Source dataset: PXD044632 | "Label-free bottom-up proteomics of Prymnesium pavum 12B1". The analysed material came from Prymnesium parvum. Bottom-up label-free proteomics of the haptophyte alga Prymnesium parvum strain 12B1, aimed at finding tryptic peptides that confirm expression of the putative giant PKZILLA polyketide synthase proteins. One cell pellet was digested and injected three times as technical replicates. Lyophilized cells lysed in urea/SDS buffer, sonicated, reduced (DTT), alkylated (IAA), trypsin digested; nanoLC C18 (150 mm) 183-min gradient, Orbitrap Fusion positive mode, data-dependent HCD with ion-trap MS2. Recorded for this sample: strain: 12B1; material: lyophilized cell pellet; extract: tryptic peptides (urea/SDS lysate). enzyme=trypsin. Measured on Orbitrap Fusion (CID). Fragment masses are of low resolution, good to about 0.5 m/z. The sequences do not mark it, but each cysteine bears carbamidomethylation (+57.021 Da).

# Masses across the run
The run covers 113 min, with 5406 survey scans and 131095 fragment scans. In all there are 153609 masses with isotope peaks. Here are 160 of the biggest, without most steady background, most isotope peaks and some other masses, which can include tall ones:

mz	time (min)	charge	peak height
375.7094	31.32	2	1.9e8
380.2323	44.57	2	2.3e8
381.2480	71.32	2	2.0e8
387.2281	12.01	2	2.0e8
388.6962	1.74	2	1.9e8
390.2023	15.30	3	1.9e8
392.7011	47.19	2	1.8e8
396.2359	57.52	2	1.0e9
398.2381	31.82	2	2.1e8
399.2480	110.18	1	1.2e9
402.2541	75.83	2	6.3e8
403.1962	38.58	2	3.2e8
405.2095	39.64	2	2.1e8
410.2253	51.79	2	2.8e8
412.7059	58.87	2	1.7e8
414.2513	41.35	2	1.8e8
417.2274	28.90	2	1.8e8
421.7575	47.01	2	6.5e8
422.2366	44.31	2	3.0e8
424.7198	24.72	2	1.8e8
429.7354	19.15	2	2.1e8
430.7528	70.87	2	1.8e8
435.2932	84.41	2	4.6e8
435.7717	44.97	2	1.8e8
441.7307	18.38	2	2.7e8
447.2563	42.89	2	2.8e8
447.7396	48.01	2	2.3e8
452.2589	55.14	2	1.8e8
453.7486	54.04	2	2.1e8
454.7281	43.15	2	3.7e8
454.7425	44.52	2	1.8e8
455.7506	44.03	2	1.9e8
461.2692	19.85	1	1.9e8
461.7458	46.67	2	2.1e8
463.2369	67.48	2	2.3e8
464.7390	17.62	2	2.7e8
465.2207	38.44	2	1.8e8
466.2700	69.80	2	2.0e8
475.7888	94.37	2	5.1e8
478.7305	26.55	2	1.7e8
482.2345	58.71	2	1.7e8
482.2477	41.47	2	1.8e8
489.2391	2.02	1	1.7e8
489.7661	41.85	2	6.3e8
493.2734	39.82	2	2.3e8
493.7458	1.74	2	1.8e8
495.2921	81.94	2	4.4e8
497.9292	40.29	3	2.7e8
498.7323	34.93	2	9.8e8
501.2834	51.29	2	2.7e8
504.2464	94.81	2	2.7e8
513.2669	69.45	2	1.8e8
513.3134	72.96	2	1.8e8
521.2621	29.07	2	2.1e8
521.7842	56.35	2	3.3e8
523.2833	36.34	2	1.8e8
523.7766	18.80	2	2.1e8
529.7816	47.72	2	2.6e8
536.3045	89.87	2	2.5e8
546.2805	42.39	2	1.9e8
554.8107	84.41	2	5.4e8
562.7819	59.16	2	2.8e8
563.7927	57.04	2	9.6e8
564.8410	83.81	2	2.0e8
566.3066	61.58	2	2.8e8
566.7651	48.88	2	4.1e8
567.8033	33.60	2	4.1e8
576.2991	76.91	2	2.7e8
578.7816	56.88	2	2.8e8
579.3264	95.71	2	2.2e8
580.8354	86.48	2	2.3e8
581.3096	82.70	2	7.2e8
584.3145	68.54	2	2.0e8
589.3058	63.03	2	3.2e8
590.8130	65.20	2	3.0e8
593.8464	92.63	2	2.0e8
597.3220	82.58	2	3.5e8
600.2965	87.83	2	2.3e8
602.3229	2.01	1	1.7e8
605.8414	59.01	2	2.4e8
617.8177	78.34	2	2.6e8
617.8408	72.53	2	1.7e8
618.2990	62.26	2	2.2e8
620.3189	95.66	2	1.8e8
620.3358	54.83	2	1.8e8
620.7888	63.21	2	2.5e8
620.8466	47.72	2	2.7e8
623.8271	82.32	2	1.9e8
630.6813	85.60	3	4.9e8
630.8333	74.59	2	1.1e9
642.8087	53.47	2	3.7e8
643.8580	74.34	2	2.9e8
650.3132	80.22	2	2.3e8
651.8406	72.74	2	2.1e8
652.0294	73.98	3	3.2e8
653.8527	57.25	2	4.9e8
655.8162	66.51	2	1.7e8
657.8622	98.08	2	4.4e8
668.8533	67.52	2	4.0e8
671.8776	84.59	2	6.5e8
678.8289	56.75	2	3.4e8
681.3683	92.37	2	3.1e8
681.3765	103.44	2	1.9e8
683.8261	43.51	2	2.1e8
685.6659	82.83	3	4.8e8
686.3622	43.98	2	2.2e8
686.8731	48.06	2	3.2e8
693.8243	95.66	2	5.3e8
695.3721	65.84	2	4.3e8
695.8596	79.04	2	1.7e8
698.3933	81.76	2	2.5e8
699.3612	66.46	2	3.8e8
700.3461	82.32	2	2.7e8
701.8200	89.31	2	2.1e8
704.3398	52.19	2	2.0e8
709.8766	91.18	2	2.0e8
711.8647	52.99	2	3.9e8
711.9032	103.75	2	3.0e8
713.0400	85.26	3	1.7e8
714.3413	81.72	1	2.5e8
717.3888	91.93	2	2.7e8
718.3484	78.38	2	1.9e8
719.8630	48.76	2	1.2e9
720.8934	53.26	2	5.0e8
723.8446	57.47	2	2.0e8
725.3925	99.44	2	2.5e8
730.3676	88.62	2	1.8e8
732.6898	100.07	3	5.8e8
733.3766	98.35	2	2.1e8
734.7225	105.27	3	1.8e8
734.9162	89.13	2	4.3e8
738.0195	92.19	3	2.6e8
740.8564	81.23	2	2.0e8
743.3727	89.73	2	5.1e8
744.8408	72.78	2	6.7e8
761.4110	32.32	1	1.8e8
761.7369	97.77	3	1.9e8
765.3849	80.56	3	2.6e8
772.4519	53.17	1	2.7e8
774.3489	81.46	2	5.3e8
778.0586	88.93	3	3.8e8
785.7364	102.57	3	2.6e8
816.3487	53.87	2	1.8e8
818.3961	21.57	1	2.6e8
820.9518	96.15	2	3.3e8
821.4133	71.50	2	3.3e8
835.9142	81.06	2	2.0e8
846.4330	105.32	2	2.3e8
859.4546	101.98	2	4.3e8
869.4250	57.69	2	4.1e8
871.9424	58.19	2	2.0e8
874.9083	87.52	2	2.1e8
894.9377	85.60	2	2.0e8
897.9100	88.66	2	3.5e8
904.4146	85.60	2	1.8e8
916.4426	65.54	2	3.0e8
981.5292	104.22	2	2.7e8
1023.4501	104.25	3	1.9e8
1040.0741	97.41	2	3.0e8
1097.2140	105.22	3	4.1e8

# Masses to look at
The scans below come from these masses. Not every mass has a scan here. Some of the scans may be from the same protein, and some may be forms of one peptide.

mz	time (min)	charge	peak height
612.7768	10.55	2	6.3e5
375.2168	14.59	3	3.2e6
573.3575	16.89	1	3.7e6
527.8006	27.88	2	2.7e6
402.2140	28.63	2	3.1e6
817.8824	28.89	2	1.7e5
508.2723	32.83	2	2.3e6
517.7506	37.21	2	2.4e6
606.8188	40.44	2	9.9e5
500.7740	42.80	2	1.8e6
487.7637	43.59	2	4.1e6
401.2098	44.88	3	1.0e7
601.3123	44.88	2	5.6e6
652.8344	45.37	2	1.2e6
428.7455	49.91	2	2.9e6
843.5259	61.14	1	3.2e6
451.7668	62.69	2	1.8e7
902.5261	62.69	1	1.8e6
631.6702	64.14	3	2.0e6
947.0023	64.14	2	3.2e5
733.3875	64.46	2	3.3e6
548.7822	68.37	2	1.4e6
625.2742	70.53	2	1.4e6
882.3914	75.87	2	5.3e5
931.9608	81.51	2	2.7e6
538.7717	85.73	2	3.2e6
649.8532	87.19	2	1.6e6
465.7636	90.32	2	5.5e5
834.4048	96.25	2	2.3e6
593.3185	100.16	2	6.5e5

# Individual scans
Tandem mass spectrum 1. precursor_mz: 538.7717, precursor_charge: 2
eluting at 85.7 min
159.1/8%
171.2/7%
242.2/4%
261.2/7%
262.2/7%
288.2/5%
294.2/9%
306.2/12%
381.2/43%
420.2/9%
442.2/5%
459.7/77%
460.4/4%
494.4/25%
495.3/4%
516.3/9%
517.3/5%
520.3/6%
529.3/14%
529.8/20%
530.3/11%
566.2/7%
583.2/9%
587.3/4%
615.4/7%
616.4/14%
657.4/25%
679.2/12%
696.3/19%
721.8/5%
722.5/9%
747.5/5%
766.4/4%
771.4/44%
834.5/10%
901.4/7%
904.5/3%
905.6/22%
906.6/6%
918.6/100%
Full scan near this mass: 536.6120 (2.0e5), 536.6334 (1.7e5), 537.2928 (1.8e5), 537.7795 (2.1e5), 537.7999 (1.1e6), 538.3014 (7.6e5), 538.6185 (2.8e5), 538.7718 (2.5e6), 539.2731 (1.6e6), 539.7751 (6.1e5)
Top hit: SAFNYISFK [0.99]
Assigned peaks:
918.6 y7
459.7 y7++
771.4 y6
381.2 y3
657.4 y5
494.4 y4
529.8 p-H2O++
696.3 b6
306.2 b3
679.2 b6-NH3
583.2 b5
420.2 b4
294.2 y2
159.1 b2
566.2 b5-NH3
901.4 y7-NH3
288.2 b3-H2O
766.4 b7-NH3

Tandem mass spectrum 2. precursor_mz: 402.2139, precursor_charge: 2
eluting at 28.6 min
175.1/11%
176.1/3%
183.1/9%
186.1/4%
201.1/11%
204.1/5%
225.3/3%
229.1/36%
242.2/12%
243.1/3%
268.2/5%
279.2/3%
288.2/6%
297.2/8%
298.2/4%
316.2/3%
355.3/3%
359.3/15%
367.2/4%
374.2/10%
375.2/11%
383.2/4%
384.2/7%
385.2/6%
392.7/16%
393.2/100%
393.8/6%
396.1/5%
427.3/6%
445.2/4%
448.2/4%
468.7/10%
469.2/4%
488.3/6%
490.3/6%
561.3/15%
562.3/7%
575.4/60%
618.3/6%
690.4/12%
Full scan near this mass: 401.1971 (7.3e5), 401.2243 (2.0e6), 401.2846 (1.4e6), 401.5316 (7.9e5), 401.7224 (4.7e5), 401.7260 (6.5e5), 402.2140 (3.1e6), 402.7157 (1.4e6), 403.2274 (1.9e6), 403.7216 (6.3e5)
Top hit: LDSEALR [0.98]
Assigned peaks:
393.2 p-H2O++
575.4 y5
229.1 b2
359.3 y3
690.4 y6
175.1 y1
201.1 a2
427.3 b4-H2O
445.2 b4
316.2 b3

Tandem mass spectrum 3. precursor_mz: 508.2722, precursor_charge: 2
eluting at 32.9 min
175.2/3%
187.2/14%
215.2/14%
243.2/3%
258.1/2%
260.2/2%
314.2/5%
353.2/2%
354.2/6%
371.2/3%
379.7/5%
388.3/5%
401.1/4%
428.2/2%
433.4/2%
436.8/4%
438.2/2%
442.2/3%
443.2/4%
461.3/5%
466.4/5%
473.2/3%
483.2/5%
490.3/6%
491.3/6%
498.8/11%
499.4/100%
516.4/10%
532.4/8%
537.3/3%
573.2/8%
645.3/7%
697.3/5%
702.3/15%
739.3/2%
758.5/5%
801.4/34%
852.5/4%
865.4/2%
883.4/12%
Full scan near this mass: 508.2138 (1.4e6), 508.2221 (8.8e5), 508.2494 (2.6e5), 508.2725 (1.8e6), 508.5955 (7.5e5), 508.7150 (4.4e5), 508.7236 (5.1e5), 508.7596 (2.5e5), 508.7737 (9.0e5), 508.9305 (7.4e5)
Top hit: QELEQQLK [0.99]
Assigned peaks:
499.4 p-H2O++
516.4 y4
645.3 y5
354.2 b3-NH3
758.5 y6
483.2 b4-NH3
379.7 y6++
388.3 y3
852.5 b7-NH3
243.2 y2-NH3
260.2 y2
739.3 b6-NH3
353.2 b3-H2O
258.1 b2

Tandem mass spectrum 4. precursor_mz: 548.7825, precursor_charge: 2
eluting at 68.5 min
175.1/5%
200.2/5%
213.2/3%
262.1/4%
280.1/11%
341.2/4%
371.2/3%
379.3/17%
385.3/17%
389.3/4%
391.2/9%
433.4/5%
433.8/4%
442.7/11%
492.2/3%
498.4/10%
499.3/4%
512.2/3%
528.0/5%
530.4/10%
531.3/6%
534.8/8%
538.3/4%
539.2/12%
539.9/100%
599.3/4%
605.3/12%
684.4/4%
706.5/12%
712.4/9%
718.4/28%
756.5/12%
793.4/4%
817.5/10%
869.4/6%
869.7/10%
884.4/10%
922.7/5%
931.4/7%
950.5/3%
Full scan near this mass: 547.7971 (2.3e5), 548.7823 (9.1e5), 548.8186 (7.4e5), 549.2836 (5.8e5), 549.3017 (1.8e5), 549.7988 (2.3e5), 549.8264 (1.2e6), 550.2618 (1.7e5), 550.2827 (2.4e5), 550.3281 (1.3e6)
Top hit: QVYLTSETR [0.40]
Assigned peaks:
539.9 p-H2O++
706.5 y6
605.3 b5
869.7 y7
391.2 b3
200.2 a2
922.7 b8
175.1 y1
793.4 a7
492.2 y4
950.5 y8-H2O

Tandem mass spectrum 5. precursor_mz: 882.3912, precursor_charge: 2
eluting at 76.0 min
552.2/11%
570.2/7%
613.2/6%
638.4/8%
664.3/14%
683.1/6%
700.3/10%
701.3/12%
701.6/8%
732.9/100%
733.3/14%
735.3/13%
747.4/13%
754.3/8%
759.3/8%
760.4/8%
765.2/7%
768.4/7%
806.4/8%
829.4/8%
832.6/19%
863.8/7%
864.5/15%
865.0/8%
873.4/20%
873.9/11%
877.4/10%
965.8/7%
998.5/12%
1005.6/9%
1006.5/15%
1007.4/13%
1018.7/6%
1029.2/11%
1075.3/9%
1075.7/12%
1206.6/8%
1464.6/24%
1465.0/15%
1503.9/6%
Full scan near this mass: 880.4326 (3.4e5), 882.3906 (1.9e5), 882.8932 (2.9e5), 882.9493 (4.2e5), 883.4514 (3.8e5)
Top hit: TQAQEEAEAAAMEAASR [0.90]
Assigned peaks:
873.4 p-H2O++
1006.5 y10
664.3 y6
735.3 y7
1029.2 b10
877.4 y9
806.4 y8
1206.6 y12

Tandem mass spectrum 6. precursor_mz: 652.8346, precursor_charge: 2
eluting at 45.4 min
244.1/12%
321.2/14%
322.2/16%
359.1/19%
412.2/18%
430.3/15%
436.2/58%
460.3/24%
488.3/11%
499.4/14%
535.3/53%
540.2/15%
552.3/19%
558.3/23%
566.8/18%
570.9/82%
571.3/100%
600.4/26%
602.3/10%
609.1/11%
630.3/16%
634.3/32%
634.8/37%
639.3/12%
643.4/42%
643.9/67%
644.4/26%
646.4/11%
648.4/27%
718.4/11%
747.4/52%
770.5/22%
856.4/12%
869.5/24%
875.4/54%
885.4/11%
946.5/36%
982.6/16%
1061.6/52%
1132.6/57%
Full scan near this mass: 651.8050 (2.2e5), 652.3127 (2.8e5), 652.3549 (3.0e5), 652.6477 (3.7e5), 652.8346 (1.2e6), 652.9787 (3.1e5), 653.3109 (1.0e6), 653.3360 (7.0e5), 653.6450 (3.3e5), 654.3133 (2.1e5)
Top hit: TAADAQVIVDSSK [0.99]
Assigned peaks:
643.9 p-H2O++
436.2 y4
1132.6 y11
875.4 y8
535.3 y5
1061.6 y10
747.4 y7
946.5 y9
648.4 y6
869.5 b9
558.3 b6
770.5 b8
359.1 b4
412.2 b5-H2O
566.8 y11++
630.3 y6-H2O
430.3 b5
540.2 b6-H2O
321.2 y3
244.1 b3
639.3 b7-H2O
602.3 y12++

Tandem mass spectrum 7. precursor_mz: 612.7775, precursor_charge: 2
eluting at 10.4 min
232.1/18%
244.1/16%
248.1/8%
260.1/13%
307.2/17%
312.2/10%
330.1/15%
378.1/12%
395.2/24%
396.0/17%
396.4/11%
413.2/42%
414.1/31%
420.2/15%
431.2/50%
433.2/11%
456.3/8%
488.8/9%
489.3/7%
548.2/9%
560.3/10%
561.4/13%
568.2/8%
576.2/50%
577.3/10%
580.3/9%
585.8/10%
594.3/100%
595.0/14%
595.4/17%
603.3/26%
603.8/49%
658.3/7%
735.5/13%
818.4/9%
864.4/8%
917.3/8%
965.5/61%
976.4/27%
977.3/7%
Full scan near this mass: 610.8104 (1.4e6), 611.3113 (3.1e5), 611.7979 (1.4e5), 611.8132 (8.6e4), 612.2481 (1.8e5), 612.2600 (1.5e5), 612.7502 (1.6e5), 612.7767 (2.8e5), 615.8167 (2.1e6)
Top hit: CVTESSGATNAK [0.99]
Assigned peaks:
965.5 y10
603.8 p-H2O++
232.1 a2
735.5 y8
260.1 b2
561.4 y6
433.2 y4
864.4 y9

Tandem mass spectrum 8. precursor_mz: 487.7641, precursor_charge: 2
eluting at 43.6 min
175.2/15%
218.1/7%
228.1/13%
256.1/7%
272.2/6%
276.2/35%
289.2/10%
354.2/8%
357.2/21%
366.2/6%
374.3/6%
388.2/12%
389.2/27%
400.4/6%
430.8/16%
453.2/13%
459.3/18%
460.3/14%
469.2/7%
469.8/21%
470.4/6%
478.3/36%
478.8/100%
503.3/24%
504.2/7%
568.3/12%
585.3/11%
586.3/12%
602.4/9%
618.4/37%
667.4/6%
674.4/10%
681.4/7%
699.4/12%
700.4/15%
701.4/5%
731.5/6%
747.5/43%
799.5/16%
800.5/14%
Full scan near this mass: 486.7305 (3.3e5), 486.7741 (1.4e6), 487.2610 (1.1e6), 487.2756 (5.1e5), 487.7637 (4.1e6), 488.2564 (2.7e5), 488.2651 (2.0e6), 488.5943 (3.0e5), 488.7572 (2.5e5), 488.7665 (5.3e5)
Top hit: GGIEQTLTR [0.99]
Assigned peaks:
478.8 p-H2O++
747.5 y6
618.4 y5
276.2 y2
389.2 y3
357.2 b4
459.3 y8++
430.8 y7++
175.2 y1
228.1 b3
586.3 b6
699.4 b7
568.3 b6-H2O
681.4 b7-H2O
374.3 y6++

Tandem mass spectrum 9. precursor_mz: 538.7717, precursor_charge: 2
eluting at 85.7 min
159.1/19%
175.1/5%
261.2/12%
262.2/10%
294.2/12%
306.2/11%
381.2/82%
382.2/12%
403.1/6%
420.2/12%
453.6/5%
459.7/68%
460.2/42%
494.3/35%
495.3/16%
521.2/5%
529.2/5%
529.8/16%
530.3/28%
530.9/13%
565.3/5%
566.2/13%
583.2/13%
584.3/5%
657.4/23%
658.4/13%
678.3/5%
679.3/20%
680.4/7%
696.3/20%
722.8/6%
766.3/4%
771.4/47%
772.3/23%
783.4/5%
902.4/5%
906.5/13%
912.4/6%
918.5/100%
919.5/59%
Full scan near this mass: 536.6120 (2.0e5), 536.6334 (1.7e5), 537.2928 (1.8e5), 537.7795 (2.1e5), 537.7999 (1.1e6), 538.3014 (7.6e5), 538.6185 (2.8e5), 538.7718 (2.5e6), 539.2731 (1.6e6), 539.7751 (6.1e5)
Same precursor as scan 1 and at about the same time. Shared peaks include that scan's b6, y2, y3, y4, y5, y6, y7 and y7++.
Top hit: SAFNYISFK [0.99]
Assigned peaks:
918.5 y7
381.2 y3
459.7 y7++
919.5 y7 isotope
771.4 y6
494.3 y4
657.4 y5
772.3 y6 isotope
679.3 b6-NH3
696.3 b6
159.1 b2
529.8 p-H2O++
566.2 b5-NH3
583.2 b5
658.4 y5 isotope
382.2 y3 isotope
420.2 b4
294.2 y2
306.2 b3
680.4 b6-NH3 isotope
403.1 b4-NH3
912.4 b8-H2O
678.3 b6-H2O
783.4 b7
584.3 b5 isotope
902.4 a8
565.3 b5-H2O
766.3 b7-NH3

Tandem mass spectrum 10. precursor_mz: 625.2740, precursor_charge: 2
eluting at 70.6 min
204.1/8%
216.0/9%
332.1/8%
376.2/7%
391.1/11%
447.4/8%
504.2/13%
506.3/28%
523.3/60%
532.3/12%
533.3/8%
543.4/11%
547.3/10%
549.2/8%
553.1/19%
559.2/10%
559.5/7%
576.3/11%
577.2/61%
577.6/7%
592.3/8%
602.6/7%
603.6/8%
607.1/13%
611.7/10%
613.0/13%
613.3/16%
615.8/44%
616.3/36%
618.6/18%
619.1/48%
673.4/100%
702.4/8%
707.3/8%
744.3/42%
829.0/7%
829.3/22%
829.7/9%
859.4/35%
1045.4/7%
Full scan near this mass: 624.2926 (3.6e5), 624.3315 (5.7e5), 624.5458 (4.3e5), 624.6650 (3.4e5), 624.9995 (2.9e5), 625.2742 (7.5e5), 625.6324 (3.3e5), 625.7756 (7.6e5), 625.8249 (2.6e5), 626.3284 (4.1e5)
Top hit: GFWDAPEDQGK [0.99]
Assigned peaks:
673.4 y6
577.2 b5
523.3 y9++
615.8 p-H2O++
744.3 y7
859.4 y8
506.3 b4
576.3 y5
391.1 b3
559.2 b5-H2O
204.1 y2
332.1 y3
549.2 a5
447.4 y4
1045.4 y9

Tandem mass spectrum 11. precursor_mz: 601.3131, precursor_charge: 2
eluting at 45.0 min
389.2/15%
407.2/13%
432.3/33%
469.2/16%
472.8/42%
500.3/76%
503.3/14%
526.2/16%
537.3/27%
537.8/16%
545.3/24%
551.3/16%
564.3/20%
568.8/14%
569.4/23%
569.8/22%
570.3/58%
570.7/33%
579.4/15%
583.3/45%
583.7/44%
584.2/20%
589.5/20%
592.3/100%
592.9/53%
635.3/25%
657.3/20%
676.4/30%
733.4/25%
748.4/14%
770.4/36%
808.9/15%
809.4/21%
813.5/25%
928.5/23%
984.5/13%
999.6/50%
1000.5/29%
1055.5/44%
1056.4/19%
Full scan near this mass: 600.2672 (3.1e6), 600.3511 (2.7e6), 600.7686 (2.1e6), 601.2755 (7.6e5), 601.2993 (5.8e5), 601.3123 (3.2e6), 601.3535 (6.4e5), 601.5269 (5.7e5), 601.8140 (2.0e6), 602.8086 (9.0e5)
Top hit: TTADHMITLAK [0.99]
Assigned peaks:
592.3 p-H2O++
500.3 y9++
999.6 y9
1055.5 b10
770.4 b7
432.3 y4
676.4 y6
1000.5 y9 isotope
813.5 y7
545.3 y5
928.5 y8
657.3 b6
1056.4 b10 isotope
526.2 b5
389.2 b4
407.2 y7++
984.5 b9

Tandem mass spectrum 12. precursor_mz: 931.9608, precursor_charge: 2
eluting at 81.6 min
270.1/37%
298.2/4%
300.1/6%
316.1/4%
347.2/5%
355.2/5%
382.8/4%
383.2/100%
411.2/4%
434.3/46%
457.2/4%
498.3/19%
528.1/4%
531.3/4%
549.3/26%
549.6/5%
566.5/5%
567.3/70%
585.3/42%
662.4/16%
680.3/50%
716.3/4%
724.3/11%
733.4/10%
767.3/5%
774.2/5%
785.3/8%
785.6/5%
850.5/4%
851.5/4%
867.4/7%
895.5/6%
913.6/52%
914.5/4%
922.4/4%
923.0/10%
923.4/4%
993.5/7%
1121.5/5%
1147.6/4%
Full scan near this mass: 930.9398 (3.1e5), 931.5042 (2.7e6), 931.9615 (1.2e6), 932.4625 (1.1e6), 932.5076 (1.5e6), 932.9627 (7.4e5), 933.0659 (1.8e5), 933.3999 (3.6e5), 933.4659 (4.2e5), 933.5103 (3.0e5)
Top hit: [Acetyl]-TQQGATLQNYNNELVK [0.90]
Assigned peaks:
383.2 b3-NH3
585.3 y5-NH3
724.3 b7-H2O
923.0 p-H2O++
993.5 y8
1121.5 y9
528.1 b5
457.2 b4
716.3 y6
1147.6 b10

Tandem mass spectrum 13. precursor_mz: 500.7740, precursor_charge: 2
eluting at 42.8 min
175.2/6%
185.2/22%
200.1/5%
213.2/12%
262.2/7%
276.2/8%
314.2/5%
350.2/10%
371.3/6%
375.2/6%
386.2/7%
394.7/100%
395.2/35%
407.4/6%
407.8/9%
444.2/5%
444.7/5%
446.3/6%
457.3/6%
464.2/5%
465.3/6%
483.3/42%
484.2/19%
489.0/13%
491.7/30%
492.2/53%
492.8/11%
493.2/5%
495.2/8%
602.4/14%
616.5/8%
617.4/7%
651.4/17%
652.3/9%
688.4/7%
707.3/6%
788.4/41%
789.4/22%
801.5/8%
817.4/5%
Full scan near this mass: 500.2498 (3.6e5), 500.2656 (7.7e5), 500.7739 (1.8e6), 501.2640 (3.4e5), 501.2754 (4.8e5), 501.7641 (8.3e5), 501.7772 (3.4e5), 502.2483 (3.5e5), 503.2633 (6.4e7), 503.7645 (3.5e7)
Top hit: LVHDEIFK [0.99]
Assigned peaks:
394.7 y6++
492.2 p-H2O++
788.4 y6
789.4 y6 isotope
185.2 a2
651.4 y5
213.2 b2
350.2 b3
652.3 y5 isotope
276.2 y2-H2O
465.3 b4
407.4 y3
707.3 b6
444.2 y7++

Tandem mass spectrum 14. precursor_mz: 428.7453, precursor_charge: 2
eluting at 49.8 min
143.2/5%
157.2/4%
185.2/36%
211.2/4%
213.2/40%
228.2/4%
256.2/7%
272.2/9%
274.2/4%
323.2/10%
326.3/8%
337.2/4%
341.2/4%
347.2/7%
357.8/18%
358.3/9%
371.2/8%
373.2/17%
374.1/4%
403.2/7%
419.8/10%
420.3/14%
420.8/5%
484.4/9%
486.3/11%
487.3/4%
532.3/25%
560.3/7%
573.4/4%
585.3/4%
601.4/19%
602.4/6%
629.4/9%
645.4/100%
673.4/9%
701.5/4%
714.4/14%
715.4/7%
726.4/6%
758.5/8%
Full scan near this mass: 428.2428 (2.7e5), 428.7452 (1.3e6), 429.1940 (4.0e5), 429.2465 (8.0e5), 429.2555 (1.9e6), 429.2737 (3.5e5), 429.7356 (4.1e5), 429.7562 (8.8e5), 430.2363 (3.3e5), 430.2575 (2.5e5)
Top hit: AALDLTPR [0.99]
Assigned peaks:
601.4 y5
357.8 y6++
373.2 y3
714.4 y6
486.3 y4
419.8 p-H2O++
272.2 y2
484.4 b5
371.2 b4
715.4 y6 isotope
256.2 b3
602.4 y5 isotope
143.2 b2
228.2 a3
157.2 y1-H2O
374.1 y3 isotope
487.3 y4 isotope
585.3 b6

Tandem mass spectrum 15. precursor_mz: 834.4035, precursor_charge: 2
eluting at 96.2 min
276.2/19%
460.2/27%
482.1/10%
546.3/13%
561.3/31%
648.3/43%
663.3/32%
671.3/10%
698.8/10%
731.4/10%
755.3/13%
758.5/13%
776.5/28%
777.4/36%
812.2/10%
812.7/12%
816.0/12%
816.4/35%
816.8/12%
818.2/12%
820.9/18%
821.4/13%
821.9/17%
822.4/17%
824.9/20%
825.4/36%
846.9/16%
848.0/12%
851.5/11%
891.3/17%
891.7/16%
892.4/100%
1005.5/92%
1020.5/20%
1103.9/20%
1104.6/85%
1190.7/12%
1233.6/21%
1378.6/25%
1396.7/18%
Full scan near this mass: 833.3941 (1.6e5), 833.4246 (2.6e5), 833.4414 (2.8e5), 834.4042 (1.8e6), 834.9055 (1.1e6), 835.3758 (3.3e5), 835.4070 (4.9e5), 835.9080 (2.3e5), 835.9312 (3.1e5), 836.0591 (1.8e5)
Top hit: TGIYEVLDESTGIDR [0.99]
Assigned peaks:
892.4 y8
1005.5 y9
1104.6 y10
648.3 y6
777.4 y7
825.4 p-H2O++
663.3 b6
561.3 y5
776.5 b7
460.2 y4
1378.6 b13 or y12-H2O
1233.6 y11
1020.5 b9
1396.7 y12
758.5 b7-H2O
546.3 b5-H2O
755.3 y13++
1190.7 b11-H2O
698.8 y12++

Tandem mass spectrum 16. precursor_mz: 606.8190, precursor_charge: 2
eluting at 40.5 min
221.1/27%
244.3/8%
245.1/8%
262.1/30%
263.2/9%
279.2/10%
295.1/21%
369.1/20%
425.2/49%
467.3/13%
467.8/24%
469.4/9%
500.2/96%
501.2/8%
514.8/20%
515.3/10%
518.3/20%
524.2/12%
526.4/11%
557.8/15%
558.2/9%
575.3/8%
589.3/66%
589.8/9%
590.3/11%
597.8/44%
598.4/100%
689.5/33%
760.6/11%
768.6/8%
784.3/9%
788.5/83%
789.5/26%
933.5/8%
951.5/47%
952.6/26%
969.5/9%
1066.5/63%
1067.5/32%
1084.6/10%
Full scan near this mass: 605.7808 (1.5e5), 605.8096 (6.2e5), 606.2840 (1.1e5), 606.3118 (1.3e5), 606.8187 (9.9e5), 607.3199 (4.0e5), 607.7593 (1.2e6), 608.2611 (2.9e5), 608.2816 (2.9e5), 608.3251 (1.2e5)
Top hit: RQALGYVYDK [0.99]
Assigned peaks:
788.5 b7
1066.5 b9
425.2 y3
951.5 b8
597.8 p-H2O++
689.5 b6
1067.5 b9 isotope
262.1 y2
789.5 b7 isotope
952.6 b8 isotope
524.2 y4
526.4 b5
469.4 b4
245.1 y2-NH3
244.3 y2-H2O
933.5 b8-H2O

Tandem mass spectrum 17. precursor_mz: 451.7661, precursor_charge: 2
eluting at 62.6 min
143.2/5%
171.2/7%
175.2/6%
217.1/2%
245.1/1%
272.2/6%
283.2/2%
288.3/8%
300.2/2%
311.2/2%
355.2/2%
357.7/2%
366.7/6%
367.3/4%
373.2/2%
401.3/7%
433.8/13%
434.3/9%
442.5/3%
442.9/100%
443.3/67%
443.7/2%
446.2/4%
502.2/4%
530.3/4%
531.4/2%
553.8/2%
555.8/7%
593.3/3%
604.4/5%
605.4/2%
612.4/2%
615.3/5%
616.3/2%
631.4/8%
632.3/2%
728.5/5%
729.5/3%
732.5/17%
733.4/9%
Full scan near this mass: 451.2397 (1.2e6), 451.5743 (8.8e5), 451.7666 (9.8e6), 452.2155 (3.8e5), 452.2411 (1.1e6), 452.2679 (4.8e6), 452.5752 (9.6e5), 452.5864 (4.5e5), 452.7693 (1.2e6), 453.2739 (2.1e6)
Top hit: GLTTELIR [0.99]
Assigned peaks:
442.9 p-H2O++
732.5 y6
733.4 y6 isotope
631.4 y5
288.3 y2
171.2 b2
401.3 y3
272.2 b3
366.7 y6++
175.2 y1
143.2 a2
728.5 b7
615.3 b6
530.3 y4
502.2 b5
632.3 y5 isotope
373.2 b4
355.2 b4-H2O
531.4 y4 isotope
616.3 b6 isotope

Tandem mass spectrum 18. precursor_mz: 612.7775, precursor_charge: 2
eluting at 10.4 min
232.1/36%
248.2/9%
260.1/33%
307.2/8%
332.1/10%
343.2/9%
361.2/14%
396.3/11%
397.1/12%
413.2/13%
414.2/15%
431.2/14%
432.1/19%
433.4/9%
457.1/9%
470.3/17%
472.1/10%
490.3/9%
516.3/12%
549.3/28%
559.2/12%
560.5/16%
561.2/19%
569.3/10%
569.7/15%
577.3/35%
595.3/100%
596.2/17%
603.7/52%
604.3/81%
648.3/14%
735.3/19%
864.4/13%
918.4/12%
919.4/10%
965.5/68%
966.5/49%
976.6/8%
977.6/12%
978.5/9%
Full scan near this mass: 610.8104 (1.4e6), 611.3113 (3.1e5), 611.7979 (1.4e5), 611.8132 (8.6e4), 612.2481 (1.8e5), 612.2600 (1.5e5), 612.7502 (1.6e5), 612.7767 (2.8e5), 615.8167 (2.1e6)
The same precursor as scan 7 and at about the same time. Recurring here: that scan's b2, y6, y8, y9 and y10.
Top hit: CVTESSGATNAK [0.99]
Assigned peaks:
965.5 y10
603.7 p-H2O++
966.5 y10 isotope
232.1 a2
577.3 b5
260.1 b2
561.2 y6
735.3 y8
648.3 y7
361.2 b3
864.4 y9
559.2 b5-H2O
332.1 y3
490.3 b4
343.2 b3-H2O

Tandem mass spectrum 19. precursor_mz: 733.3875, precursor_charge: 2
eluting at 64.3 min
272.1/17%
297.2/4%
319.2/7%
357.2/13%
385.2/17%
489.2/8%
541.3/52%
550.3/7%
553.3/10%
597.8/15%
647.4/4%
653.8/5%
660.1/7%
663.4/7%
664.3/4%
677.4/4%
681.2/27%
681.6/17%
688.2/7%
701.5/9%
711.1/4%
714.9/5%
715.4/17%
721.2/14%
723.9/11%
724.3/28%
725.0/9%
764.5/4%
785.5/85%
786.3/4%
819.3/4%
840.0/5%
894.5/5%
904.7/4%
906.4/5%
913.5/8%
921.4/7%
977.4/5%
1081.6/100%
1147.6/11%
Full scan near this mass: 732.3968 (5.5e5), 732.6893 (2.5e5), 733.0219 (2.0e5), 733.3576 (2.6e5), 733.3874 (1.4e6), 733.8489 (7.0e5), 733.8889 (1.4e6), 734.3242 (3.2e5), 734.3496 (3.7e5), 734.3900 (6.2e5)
Top hit: GVDLPAQPQAGLGSR [0.99]
Assigned peaks:
1081.6 y11
785.5 y8
541.3 y11++
724.3 p-H2O++
385.2 b4
272.1 b3
597.8 y12++
357.2 a4
1147.6 b12
553.3 b6
489.2 y5
913.5 y9
663.4 b7-H2O
319.2 y3
906.4 b9
977.4 b10

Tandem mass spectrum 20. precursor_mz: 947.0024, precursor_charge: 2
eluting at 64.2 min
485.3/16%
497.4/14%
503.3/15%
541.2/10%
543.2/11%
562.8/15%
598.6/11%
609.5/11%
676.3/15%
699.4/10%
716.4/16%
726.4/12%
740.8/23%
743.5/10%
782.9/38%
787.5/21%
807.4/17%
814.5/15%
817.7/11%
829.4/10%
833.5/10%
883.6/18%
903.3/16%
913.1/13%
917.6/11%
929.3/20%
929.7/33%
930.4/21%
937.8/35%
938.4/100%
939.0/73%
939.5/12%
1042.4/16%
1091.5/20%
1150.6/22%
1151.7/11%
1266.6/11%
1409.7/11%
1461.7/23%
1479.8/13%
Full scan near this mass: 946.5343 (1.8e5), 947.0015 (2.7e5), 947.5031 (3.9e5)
Top hit: QREESIPDSPGLVAPVAK [0.90]
Assigned peaks:
937.8 p-H2O++
1461.7 b14-H2O or y15-H2O
1150.6 y12
1042.4 b9
485.3 y5
676.3 y14++
1479.8 y15
726.4 b6-NH3
543.2 b4
1151.7 y12 isotope
743.5 b6
833.5 y9-H2O

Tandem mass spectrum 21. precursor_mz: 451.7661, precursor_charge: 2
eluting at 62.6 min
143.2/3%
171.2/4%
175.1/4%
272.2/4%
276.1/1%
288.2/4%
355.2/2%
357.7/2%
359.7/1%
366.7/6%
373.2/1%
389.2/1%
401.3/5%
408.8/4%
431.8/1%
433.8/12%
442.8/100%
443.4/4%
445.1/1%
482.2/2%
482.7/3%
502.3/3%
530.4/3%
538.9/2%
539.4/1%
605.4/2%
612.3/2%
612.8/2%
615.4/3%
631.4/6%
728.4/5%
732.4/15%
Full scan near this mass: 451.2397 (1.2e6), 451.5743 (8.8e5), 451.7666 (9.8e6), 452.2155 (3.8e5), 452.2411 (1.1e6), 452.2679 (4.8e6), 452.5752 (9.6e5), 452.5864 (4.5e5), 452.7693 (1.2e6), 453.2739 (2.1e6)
The same precursor as scan 17 and at about the same time. Shared peaks include scan 17's b7, y1, y2, y3, y4, y5, y6 and y6++.
Top hit: GLTTELIR [0.99]
Assigned peaks:
442.8 p-H2O++
732.4 y6
366.7 y6++
631.4 y5
728.4 b7
401.3 y3
288.2 y2
171.2 b2
175.1 y1
272.2 b3
530.4 y4
143.2 a2
615.4 b6
502.3 b5
355.2 b4-H2O
373.2 b4

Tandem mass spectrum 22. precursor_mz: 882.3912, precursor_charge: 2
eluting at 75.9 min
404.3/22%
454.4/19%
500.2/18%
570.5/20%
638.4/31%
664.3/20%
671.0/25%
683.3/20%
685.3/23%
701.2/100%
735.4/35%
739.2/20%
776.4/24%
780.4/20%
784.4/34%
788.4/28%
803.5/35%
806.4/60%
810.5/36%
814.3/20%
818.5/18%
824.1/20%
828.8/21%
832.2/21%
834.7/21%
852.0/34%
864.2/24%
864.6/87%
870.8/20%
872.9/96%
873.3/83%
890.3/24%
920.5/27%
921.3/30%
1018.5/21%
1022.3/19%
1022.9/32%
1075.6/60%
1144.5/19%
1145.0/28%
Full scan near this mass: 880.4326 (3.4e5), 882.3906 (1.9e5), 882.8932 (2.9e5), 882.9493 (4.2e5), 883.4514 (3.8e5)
Same precursor as scan 5 and at about the same time. Recurring here: that scan's y6, y7 and y8.
Top hit: TQAQEEAEAAAMEAASR [0.90]
Assigned peaks:
873.3 p-H2O++
806.4 y8
735.4 y7
788.4 y8-H2O
404.3 y4
832.2 y16++
664.3 y6

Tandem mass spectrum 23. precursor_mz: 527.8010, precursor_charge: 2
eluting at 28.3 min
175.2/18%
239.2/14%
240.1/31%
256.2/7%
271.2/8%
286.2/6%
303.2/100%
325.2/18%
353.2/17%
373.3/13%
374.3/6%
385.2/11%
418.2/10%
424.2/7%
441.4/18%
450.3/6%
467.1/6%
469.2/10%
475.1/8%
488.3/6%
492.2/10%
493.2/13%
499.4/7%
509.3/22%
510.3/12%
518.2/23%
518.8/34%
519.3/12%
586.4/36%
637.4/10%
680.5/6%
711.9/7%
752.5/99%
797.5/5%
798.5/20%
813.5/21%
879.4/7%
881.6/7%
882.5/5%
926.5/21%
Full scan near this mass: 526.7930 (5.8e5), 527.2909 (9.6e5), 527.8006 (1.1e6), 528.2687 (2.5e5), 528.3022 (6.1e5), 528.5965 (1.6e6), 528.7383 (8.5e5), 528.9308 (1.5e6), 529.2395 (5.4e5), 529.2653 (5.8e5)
Top hit: KLNLPADQR [0.99]
Assigned peaks:
303.2 y2
752.5 b7
586.4 y5
518.8 p-H2O++
926.5 y8
813.5 y7
175.2 y1
469.2 b4
418.2 y3
637.4 b6
286.2 y2-NH3

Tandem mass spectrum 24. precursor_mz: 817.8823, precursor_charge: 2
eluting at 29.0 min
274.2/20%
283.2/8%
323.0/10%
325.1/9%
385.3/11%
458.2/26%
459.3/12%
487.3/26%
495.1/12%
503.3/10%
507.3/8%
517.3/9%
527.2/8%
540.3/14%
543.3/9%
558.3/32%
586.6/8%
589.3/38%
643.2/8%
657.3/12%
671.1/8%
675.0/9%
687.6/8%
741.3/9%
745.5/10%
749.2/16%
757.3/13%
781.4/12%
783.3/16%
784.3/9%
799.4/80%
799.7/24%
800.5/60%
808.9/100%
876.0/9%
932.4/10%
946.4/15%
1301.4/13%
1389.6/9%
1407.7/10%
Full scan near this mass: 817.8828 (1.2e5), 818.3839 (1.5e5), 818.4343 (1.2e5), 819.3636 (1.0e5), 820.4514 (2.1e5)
Top hit: HPVEGEAEAEQPDVK [0.90]
Assigned peaks:
808.9 p-H2O++
589.3 b11++
558.3 y10++
458.2 y4
1301.4 y12
1389.6 b13
586.6 y5 or y11++

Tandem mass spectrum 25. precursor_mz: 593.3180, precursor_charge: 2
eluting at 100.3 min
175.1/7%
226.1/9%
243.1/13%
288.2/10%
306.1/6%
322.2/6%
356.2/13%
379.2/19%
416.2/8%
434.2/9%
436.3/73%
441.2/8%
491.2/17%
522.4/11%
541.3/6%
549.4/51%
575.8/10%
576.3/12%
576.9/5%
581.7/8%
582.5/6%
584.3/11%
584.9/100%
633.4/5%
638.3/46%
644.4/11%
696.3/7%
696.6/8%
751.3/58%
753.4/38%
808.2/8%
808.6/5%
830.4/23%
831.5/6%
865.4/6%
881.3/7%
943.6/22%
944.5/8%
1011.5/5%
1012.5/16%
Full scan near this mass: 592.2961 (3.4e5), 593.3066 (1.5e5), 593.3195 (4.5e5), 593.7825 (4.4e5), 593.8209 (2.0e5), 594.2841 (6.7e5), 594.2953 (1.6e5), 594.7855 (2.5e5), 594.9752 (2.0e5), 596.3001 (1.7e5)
Top hit: NQLWDQLLR [0.80]
Assigned peaks:
830.4 y6
943.6 y7
356.2 b3
243.1 b2
584.3 p-H2O++
644.4 y5
288.2 y2
226.1 b2-NH3
944.5 y7 isotope
881.3 b7-NH3
175.1 y1
831.5 y6 isotope
1011.5 b8

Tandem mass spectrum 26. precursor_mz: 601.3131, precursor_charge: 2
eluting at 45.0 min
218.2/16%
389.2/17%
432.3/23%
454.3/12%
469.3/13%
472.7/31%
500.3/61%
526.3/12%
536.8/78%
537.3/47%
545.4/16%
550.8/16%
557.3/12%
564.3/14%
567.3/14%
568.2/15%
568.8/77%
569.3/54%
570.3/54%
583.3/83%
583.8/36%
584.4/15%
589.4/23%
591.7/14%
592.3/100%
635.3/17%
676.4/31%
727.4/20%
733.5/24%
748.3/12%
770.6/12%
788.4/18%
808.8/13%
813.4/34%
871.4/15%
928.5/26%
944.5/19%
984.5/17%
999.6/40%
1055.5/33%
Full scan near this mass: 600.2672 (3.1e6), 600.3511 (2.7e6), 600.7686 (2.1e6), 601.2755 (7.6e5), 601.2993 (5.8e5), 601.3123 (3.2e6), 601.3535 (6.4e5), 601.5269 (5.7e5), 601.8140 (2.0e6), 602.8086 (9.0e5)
Same precursor as scan 11 and at about the same time. Recurring here: that scan's b10, y4, y5, y6, y7, y8, y9 and y9++.
Top hit: TTADHMITLAK [0.99]
Assigned peaks:
592.3 p-H2O++
500.3 y9++
999.6 y9
813.4 y7
1055.5 b10
676.4 y6
928.5 y8
432.3 y4
984.5 b9
389.2 b4
545.4 y5
550.8 y10++
218.2 y2
871.4 b8
526.3 b5

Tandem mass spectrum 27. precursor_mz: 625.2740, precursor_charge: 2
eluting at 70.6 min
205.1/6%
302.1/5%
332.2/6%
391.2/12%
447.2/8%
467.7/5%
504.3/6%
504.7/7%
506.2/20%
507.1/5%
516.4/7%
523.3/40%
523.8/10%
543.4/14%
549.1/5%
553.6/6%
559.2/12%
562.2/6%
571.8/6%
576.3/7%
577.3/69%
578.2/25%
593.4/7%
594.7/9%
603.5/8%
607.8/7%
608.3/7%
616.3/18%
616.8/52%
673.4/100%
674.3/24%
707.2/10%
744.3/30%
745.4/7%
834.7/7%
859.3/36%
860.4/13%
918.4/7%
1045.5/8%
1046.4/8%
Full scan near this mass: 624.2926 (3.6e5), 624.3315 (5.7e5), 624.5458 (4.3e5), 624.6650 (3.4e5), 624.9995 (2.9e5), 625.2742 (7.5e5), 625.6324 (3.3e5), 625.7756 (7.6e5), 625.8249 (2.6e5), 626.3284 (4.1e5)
Same precursor as scan 10 and at about the same time. The peaks in common include that scan's y3, y4, y5, y6, y7, y8, y9 and y9++.
Top hit: GFWDAPEDQGK [0.99]
Assigned peaks:
673.4 y6
577.3 b5
523.3 y9++
859.3 y8
744.3 y7
578.2 b5 isotope
506.2 b4
616.3 p-H2O++
860.4 y8 isotope
559.2 b5-H2O or y5-NH3
391.2 b3
1046.4 b9
1045.5 y9
447.2 y4
576.3 y5
745.4 y7 isotope
918.4 b8
332.2 y3
205.1 b2
507.1 b4 isotope

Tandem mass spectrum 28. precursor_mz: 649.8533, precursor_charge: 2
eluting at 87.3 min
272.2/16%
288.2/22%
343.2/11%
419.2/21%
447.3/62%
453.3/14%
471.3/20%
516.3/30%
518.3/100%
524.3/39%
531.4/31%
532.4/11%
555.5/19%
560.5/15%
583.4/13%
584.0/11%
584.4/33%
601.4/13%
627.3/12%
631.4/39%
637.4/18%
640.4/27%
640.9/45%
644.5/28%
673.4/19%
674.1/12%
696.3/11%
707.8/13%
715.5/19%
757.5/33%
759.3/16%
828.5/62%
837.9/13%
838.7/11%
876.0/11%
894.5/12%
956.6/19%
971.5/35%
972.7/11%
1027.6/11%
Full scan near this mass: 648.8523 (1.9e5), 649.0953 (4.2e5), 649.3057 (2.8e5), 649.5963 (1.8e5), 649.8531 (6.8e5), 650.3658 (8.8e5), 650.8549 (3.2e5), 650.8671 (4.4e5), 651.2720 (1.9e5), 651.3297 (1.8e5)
Top hit: EAAAQALQEVLR [0.99]
Assigned peaks:
828.5 y7
640.9 p-H2O++
524.3 b6-H2O
757.5 y6
516.3 y4
644.5 y5
288.2 y2
471.3 b5
956.6 y8
637.4 b7-H2O
272.2 b3
453.3 b5-H2O
627.3 y5-NH3 or a7
894.5 b9-H2O
343.2 b4
1027.6 y9

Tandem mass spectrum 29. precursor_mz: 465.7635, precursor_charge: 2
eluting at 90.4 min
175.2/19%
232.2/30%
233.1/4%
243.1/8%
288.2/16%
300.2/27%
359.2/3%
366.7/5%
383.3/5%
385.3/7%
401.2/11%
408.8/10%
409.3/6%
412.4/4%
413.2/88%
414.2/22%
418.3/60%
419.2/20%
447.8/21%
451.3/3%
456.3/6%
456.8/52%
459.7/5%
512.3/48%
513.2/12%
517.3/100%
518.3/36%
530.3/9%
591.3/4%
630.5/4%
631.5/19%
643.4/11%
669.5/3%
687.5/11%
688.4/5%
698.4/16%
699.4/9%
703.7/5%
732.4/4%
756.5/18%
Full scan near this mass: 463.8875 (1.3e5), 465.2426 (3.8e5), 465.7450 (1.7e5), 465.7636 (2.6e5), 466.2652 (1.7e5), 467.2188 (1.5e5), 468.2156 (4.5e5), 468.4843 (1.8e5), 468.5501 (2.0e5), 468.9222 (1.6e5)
Top hit: AEVETLLR [0.45] / [Formyl]-GLTTELIR [0.15]
Another sequence also explains some of the peaks.
Assigned peaks (first sequence):
456.8 p-H2O++
512.3 b5-H2O
300.2 b3
175.2 y1
631.5 y5
756.5 b7
288.2 y2
513.2 b5-H2O isotope
643.4 b6
401.2 y3 or a4
530.3 b5
383.3 y3-H2O

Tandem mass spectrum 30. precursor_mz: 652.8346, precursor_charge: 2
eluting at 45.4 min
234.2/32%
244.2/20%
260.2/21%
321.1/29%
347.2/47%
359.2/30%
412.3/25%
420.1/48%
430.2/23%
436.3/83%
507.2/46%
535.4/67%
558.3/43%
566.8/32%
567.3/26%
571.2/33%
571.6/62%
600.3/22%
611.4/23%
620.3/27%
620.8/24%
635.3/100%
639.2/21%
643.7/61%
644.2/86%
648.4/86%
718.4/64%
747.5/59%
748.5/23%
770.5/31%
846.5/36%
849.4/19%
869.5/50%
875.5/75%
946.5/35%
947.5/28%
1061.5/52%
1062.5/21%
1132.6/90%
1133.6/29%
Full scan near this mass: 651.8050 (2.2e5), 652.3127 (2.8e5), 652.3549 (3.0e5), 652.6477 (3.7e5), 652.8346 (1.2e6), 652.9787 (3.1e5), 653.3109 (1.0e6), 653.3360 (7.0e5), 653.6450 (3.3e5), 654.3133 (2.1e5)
Same precursor as scan 6 and at about the same time. The peaks in common include that scan's y5, y6, y7, y8, y9, y10, y11 and y11++.
Top hit: TAADAQVIVDSSK [0.99]
Assigned peaks:
1132.6 y11
648.4 y6
644.2 p-H2O++
436.3 y4
875.5 y8
535.4 y5
747.5 y7
1061.5 y10
869.5 b9
558.3 b6
946.5 y9
234.2 y2
566.8 y11++
770.5 b8
359.2 b4
1133.6 y11 isotope
321.1 y3
412.3 b5-H2O
748.5 y7 isotope
430.2 b5
1062.5 y10 isotope
244.2 b3

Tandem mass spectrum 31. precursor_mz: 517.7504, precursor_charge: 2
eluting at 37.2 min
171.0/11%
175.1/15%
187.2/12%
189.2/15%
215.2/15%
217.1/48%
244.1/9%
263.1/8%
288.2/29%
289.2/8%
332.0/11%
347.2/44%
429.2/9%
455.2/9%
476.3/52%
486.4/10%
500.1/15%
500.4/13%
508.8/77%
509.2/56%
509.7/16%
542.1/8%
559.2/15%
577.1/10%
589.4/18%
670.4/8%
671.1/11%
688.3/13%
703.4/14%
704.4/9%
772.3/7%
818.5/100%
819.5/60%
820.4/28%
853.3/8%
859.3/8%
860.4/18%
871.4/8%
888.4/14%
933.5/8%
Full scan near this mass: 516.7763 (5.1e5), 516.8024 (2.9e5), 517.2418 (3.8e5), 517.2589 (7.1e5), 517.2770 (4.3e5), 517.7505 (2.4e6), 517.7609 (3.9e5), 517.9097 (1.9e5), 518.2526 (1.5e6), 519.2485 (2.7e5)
Top hit: TDDNIESIK [0.99]
Assigned peaks:
818.5 y7
508.8 p-H2O++
819.5 y7 isotope
476.3 y4
217.1 b2
347.2 y3
860.4 a8
589.4 y5
559.2 b5
189.2 a2
888.4 b8
703.4 y6
688.3 b6
332.0 b3
429.2 b4-NH3
871.4 b8-NH3
542.1 b5-NH3
670.4 b6-H2O
933.5 y8

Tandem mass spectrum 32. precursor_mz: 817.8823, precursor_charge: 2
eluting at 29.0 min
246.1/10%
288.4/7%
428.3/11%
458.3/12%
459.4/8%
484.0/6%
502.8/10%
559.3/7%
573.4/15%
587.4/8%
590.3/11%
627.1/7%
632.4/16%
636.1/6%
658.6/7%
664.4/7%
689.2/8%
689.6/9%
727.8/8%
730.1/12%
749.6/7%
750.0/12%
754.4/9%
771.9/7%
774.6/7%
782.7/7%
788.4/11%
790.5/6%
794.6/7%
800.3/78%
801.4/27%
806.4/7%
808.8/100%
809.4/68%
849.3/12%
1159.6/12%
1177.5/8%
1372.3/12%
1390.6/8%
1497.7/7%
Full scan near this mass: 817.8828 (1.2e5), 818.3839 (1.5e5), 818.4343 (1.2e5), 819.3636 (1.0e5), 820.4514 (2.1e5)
Top hit: HPVEGEAEAEQPDVK [0.90]
Assigned peaks:
808.8 p-H2O++
849.3 b8
1159.6 b11-H2O
458.3 y4
246.1 y2
1177.5 b11
1497.7 y14
749.6 y14++

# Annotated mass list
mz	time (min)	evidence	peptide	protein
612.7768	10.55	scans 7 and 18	CVTESSGATNAK	Myosin motor domain-containing protein (A0AB34JD81)
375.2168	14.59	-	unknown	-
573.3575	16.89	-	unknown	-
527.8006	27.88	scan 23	KLNLPADQR	Large ribosomal subunit protein bL17c (A0AB34IF81)
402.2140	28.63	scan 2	LDSEALR	Myosin motor domain-containing protein (A0AB34JD81)
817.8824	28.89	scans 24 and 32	HPVEGEAEAEQPDVK	WW domain-containing protein (A0AB34J9M6)
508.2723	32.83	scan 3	QELEQQLK	Myosin motor domain-containing protein (A0AB34JD81)
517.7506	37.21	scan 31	TDDNIESIK	UMP-CMP kinase (A0AB34K0W9)
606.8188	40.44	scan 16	RQALGYVYDK	Large ribosomal subunit protein bL17c (A0AB34IF81)
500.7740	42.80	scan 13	LVHDEIFK	Myosin motor domain-containing protein (A0AB34JD81)
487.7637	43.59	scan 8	GGIEQTLTR	Myosin motor domain-containing protein (A0AB34JD81)
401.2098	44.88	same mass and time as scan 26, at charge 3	TTADHMITLAK	Large ribosomal subunit protein bL17c (A0AB34IF81)
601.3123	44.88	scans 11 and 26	TTADHMITLAK	Large ribosomal subunit protein bL17c (A0AB34IF81)
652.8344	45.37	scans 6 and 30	TAADAQVIVDSSK	PDZ domain-containing protein (A0AB34K788)
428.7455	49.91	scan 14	AALDLTPR	Myosin motor domain-containing protein (A0AB34JD81)
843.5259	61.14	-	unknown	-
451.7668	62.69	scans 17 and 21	GLTTELIR	Large ribosomal subunit protein bL17c (A0AB34IF81)
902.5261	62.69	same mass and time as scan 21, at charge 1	GLTTELIR	Large ribosomal subunit protein bL17c (A0AB34IF81)
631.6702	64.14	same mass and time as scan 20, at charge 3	QREESIPDSPGLVAPVAK	Myosin motor domain-containing protein (A0AB34JD81)
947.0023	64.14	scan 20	QREESIPDSPGLVAPVAK	Myosin motor domain-containing protein (A0AB34JD81)
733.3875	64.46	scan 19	GVDLPAQPQAGLGSR	Myosin motor domain-containing protein (A0AB34JD81)
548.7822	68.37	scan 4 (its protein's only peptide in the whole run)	QVYLTSETR (only a guess)	Peroxidase (A0AB34JEH0), if the peptide is right (rests on one peptide)
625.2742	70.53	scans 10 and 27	GFWDAPEDQGK	Myosin motor domain-containing protein (A0AB34JD81)
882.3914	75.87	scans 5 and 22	TQAQEEAEAAAMEAASR	WW domain-containing protein (A0AB34J9M6)
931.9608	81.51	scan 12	[Acetyl]-TQQGATLQNYNNELVK	Sjoegren syndrome nuclear autoantigen 1 (A0AB34IYM5)
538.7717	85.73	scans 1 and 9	SAFNYISFK	Myosin motor domain-containing protein (A0AB34JD81)
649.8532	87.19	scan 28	EAAAQALQEVLR	WW domain-containing protein (A0AB34J9M6)
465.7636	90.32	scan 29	AEVETLLR (only a guess)	-
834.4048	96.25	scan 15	TGIYEVLDESTGIDR	Myosin motor domain-containing protein (A0AB34JD81)
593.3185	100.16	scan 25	NQLWDQLLR (uncertain)	WW domain-containing protein (A0AB34J9M6), if the peptide is right

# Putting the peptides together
- Scans 1, 2, 3, 7, 8, 9, 10, 13, 14, 15, 18, 19, 20 and 27: 11 peptides of Myosin motor domain-containing protein (AB1Y20_003399, A0AB34JD81). These scans cover residues 90-106, 231-237, 308-318, 344-355, 516-523, 671-685, 977-991, 997-1004, 1073-1081 and 1200-1217 of its 1236 residues.
- Scans 5, 22, 24, 28 and 32: 3 peptides of WW domain-containing protein (AB1Y20_002640, A0AB34J9M6). These scans cover residues 7-18, 1211-1225 and 1649-1665 of its 1681 residues. Scan 25 may belong here too.
- Scans 11, 16, 17, 21, 23 and 26: 4 peptides of Large ribosomal subunit protein bL17c (AB1Y20_016453, A0AB34IF81). These scans cover residues 49-57, 63-70, 86-96 and 104-113 of its 156 residues.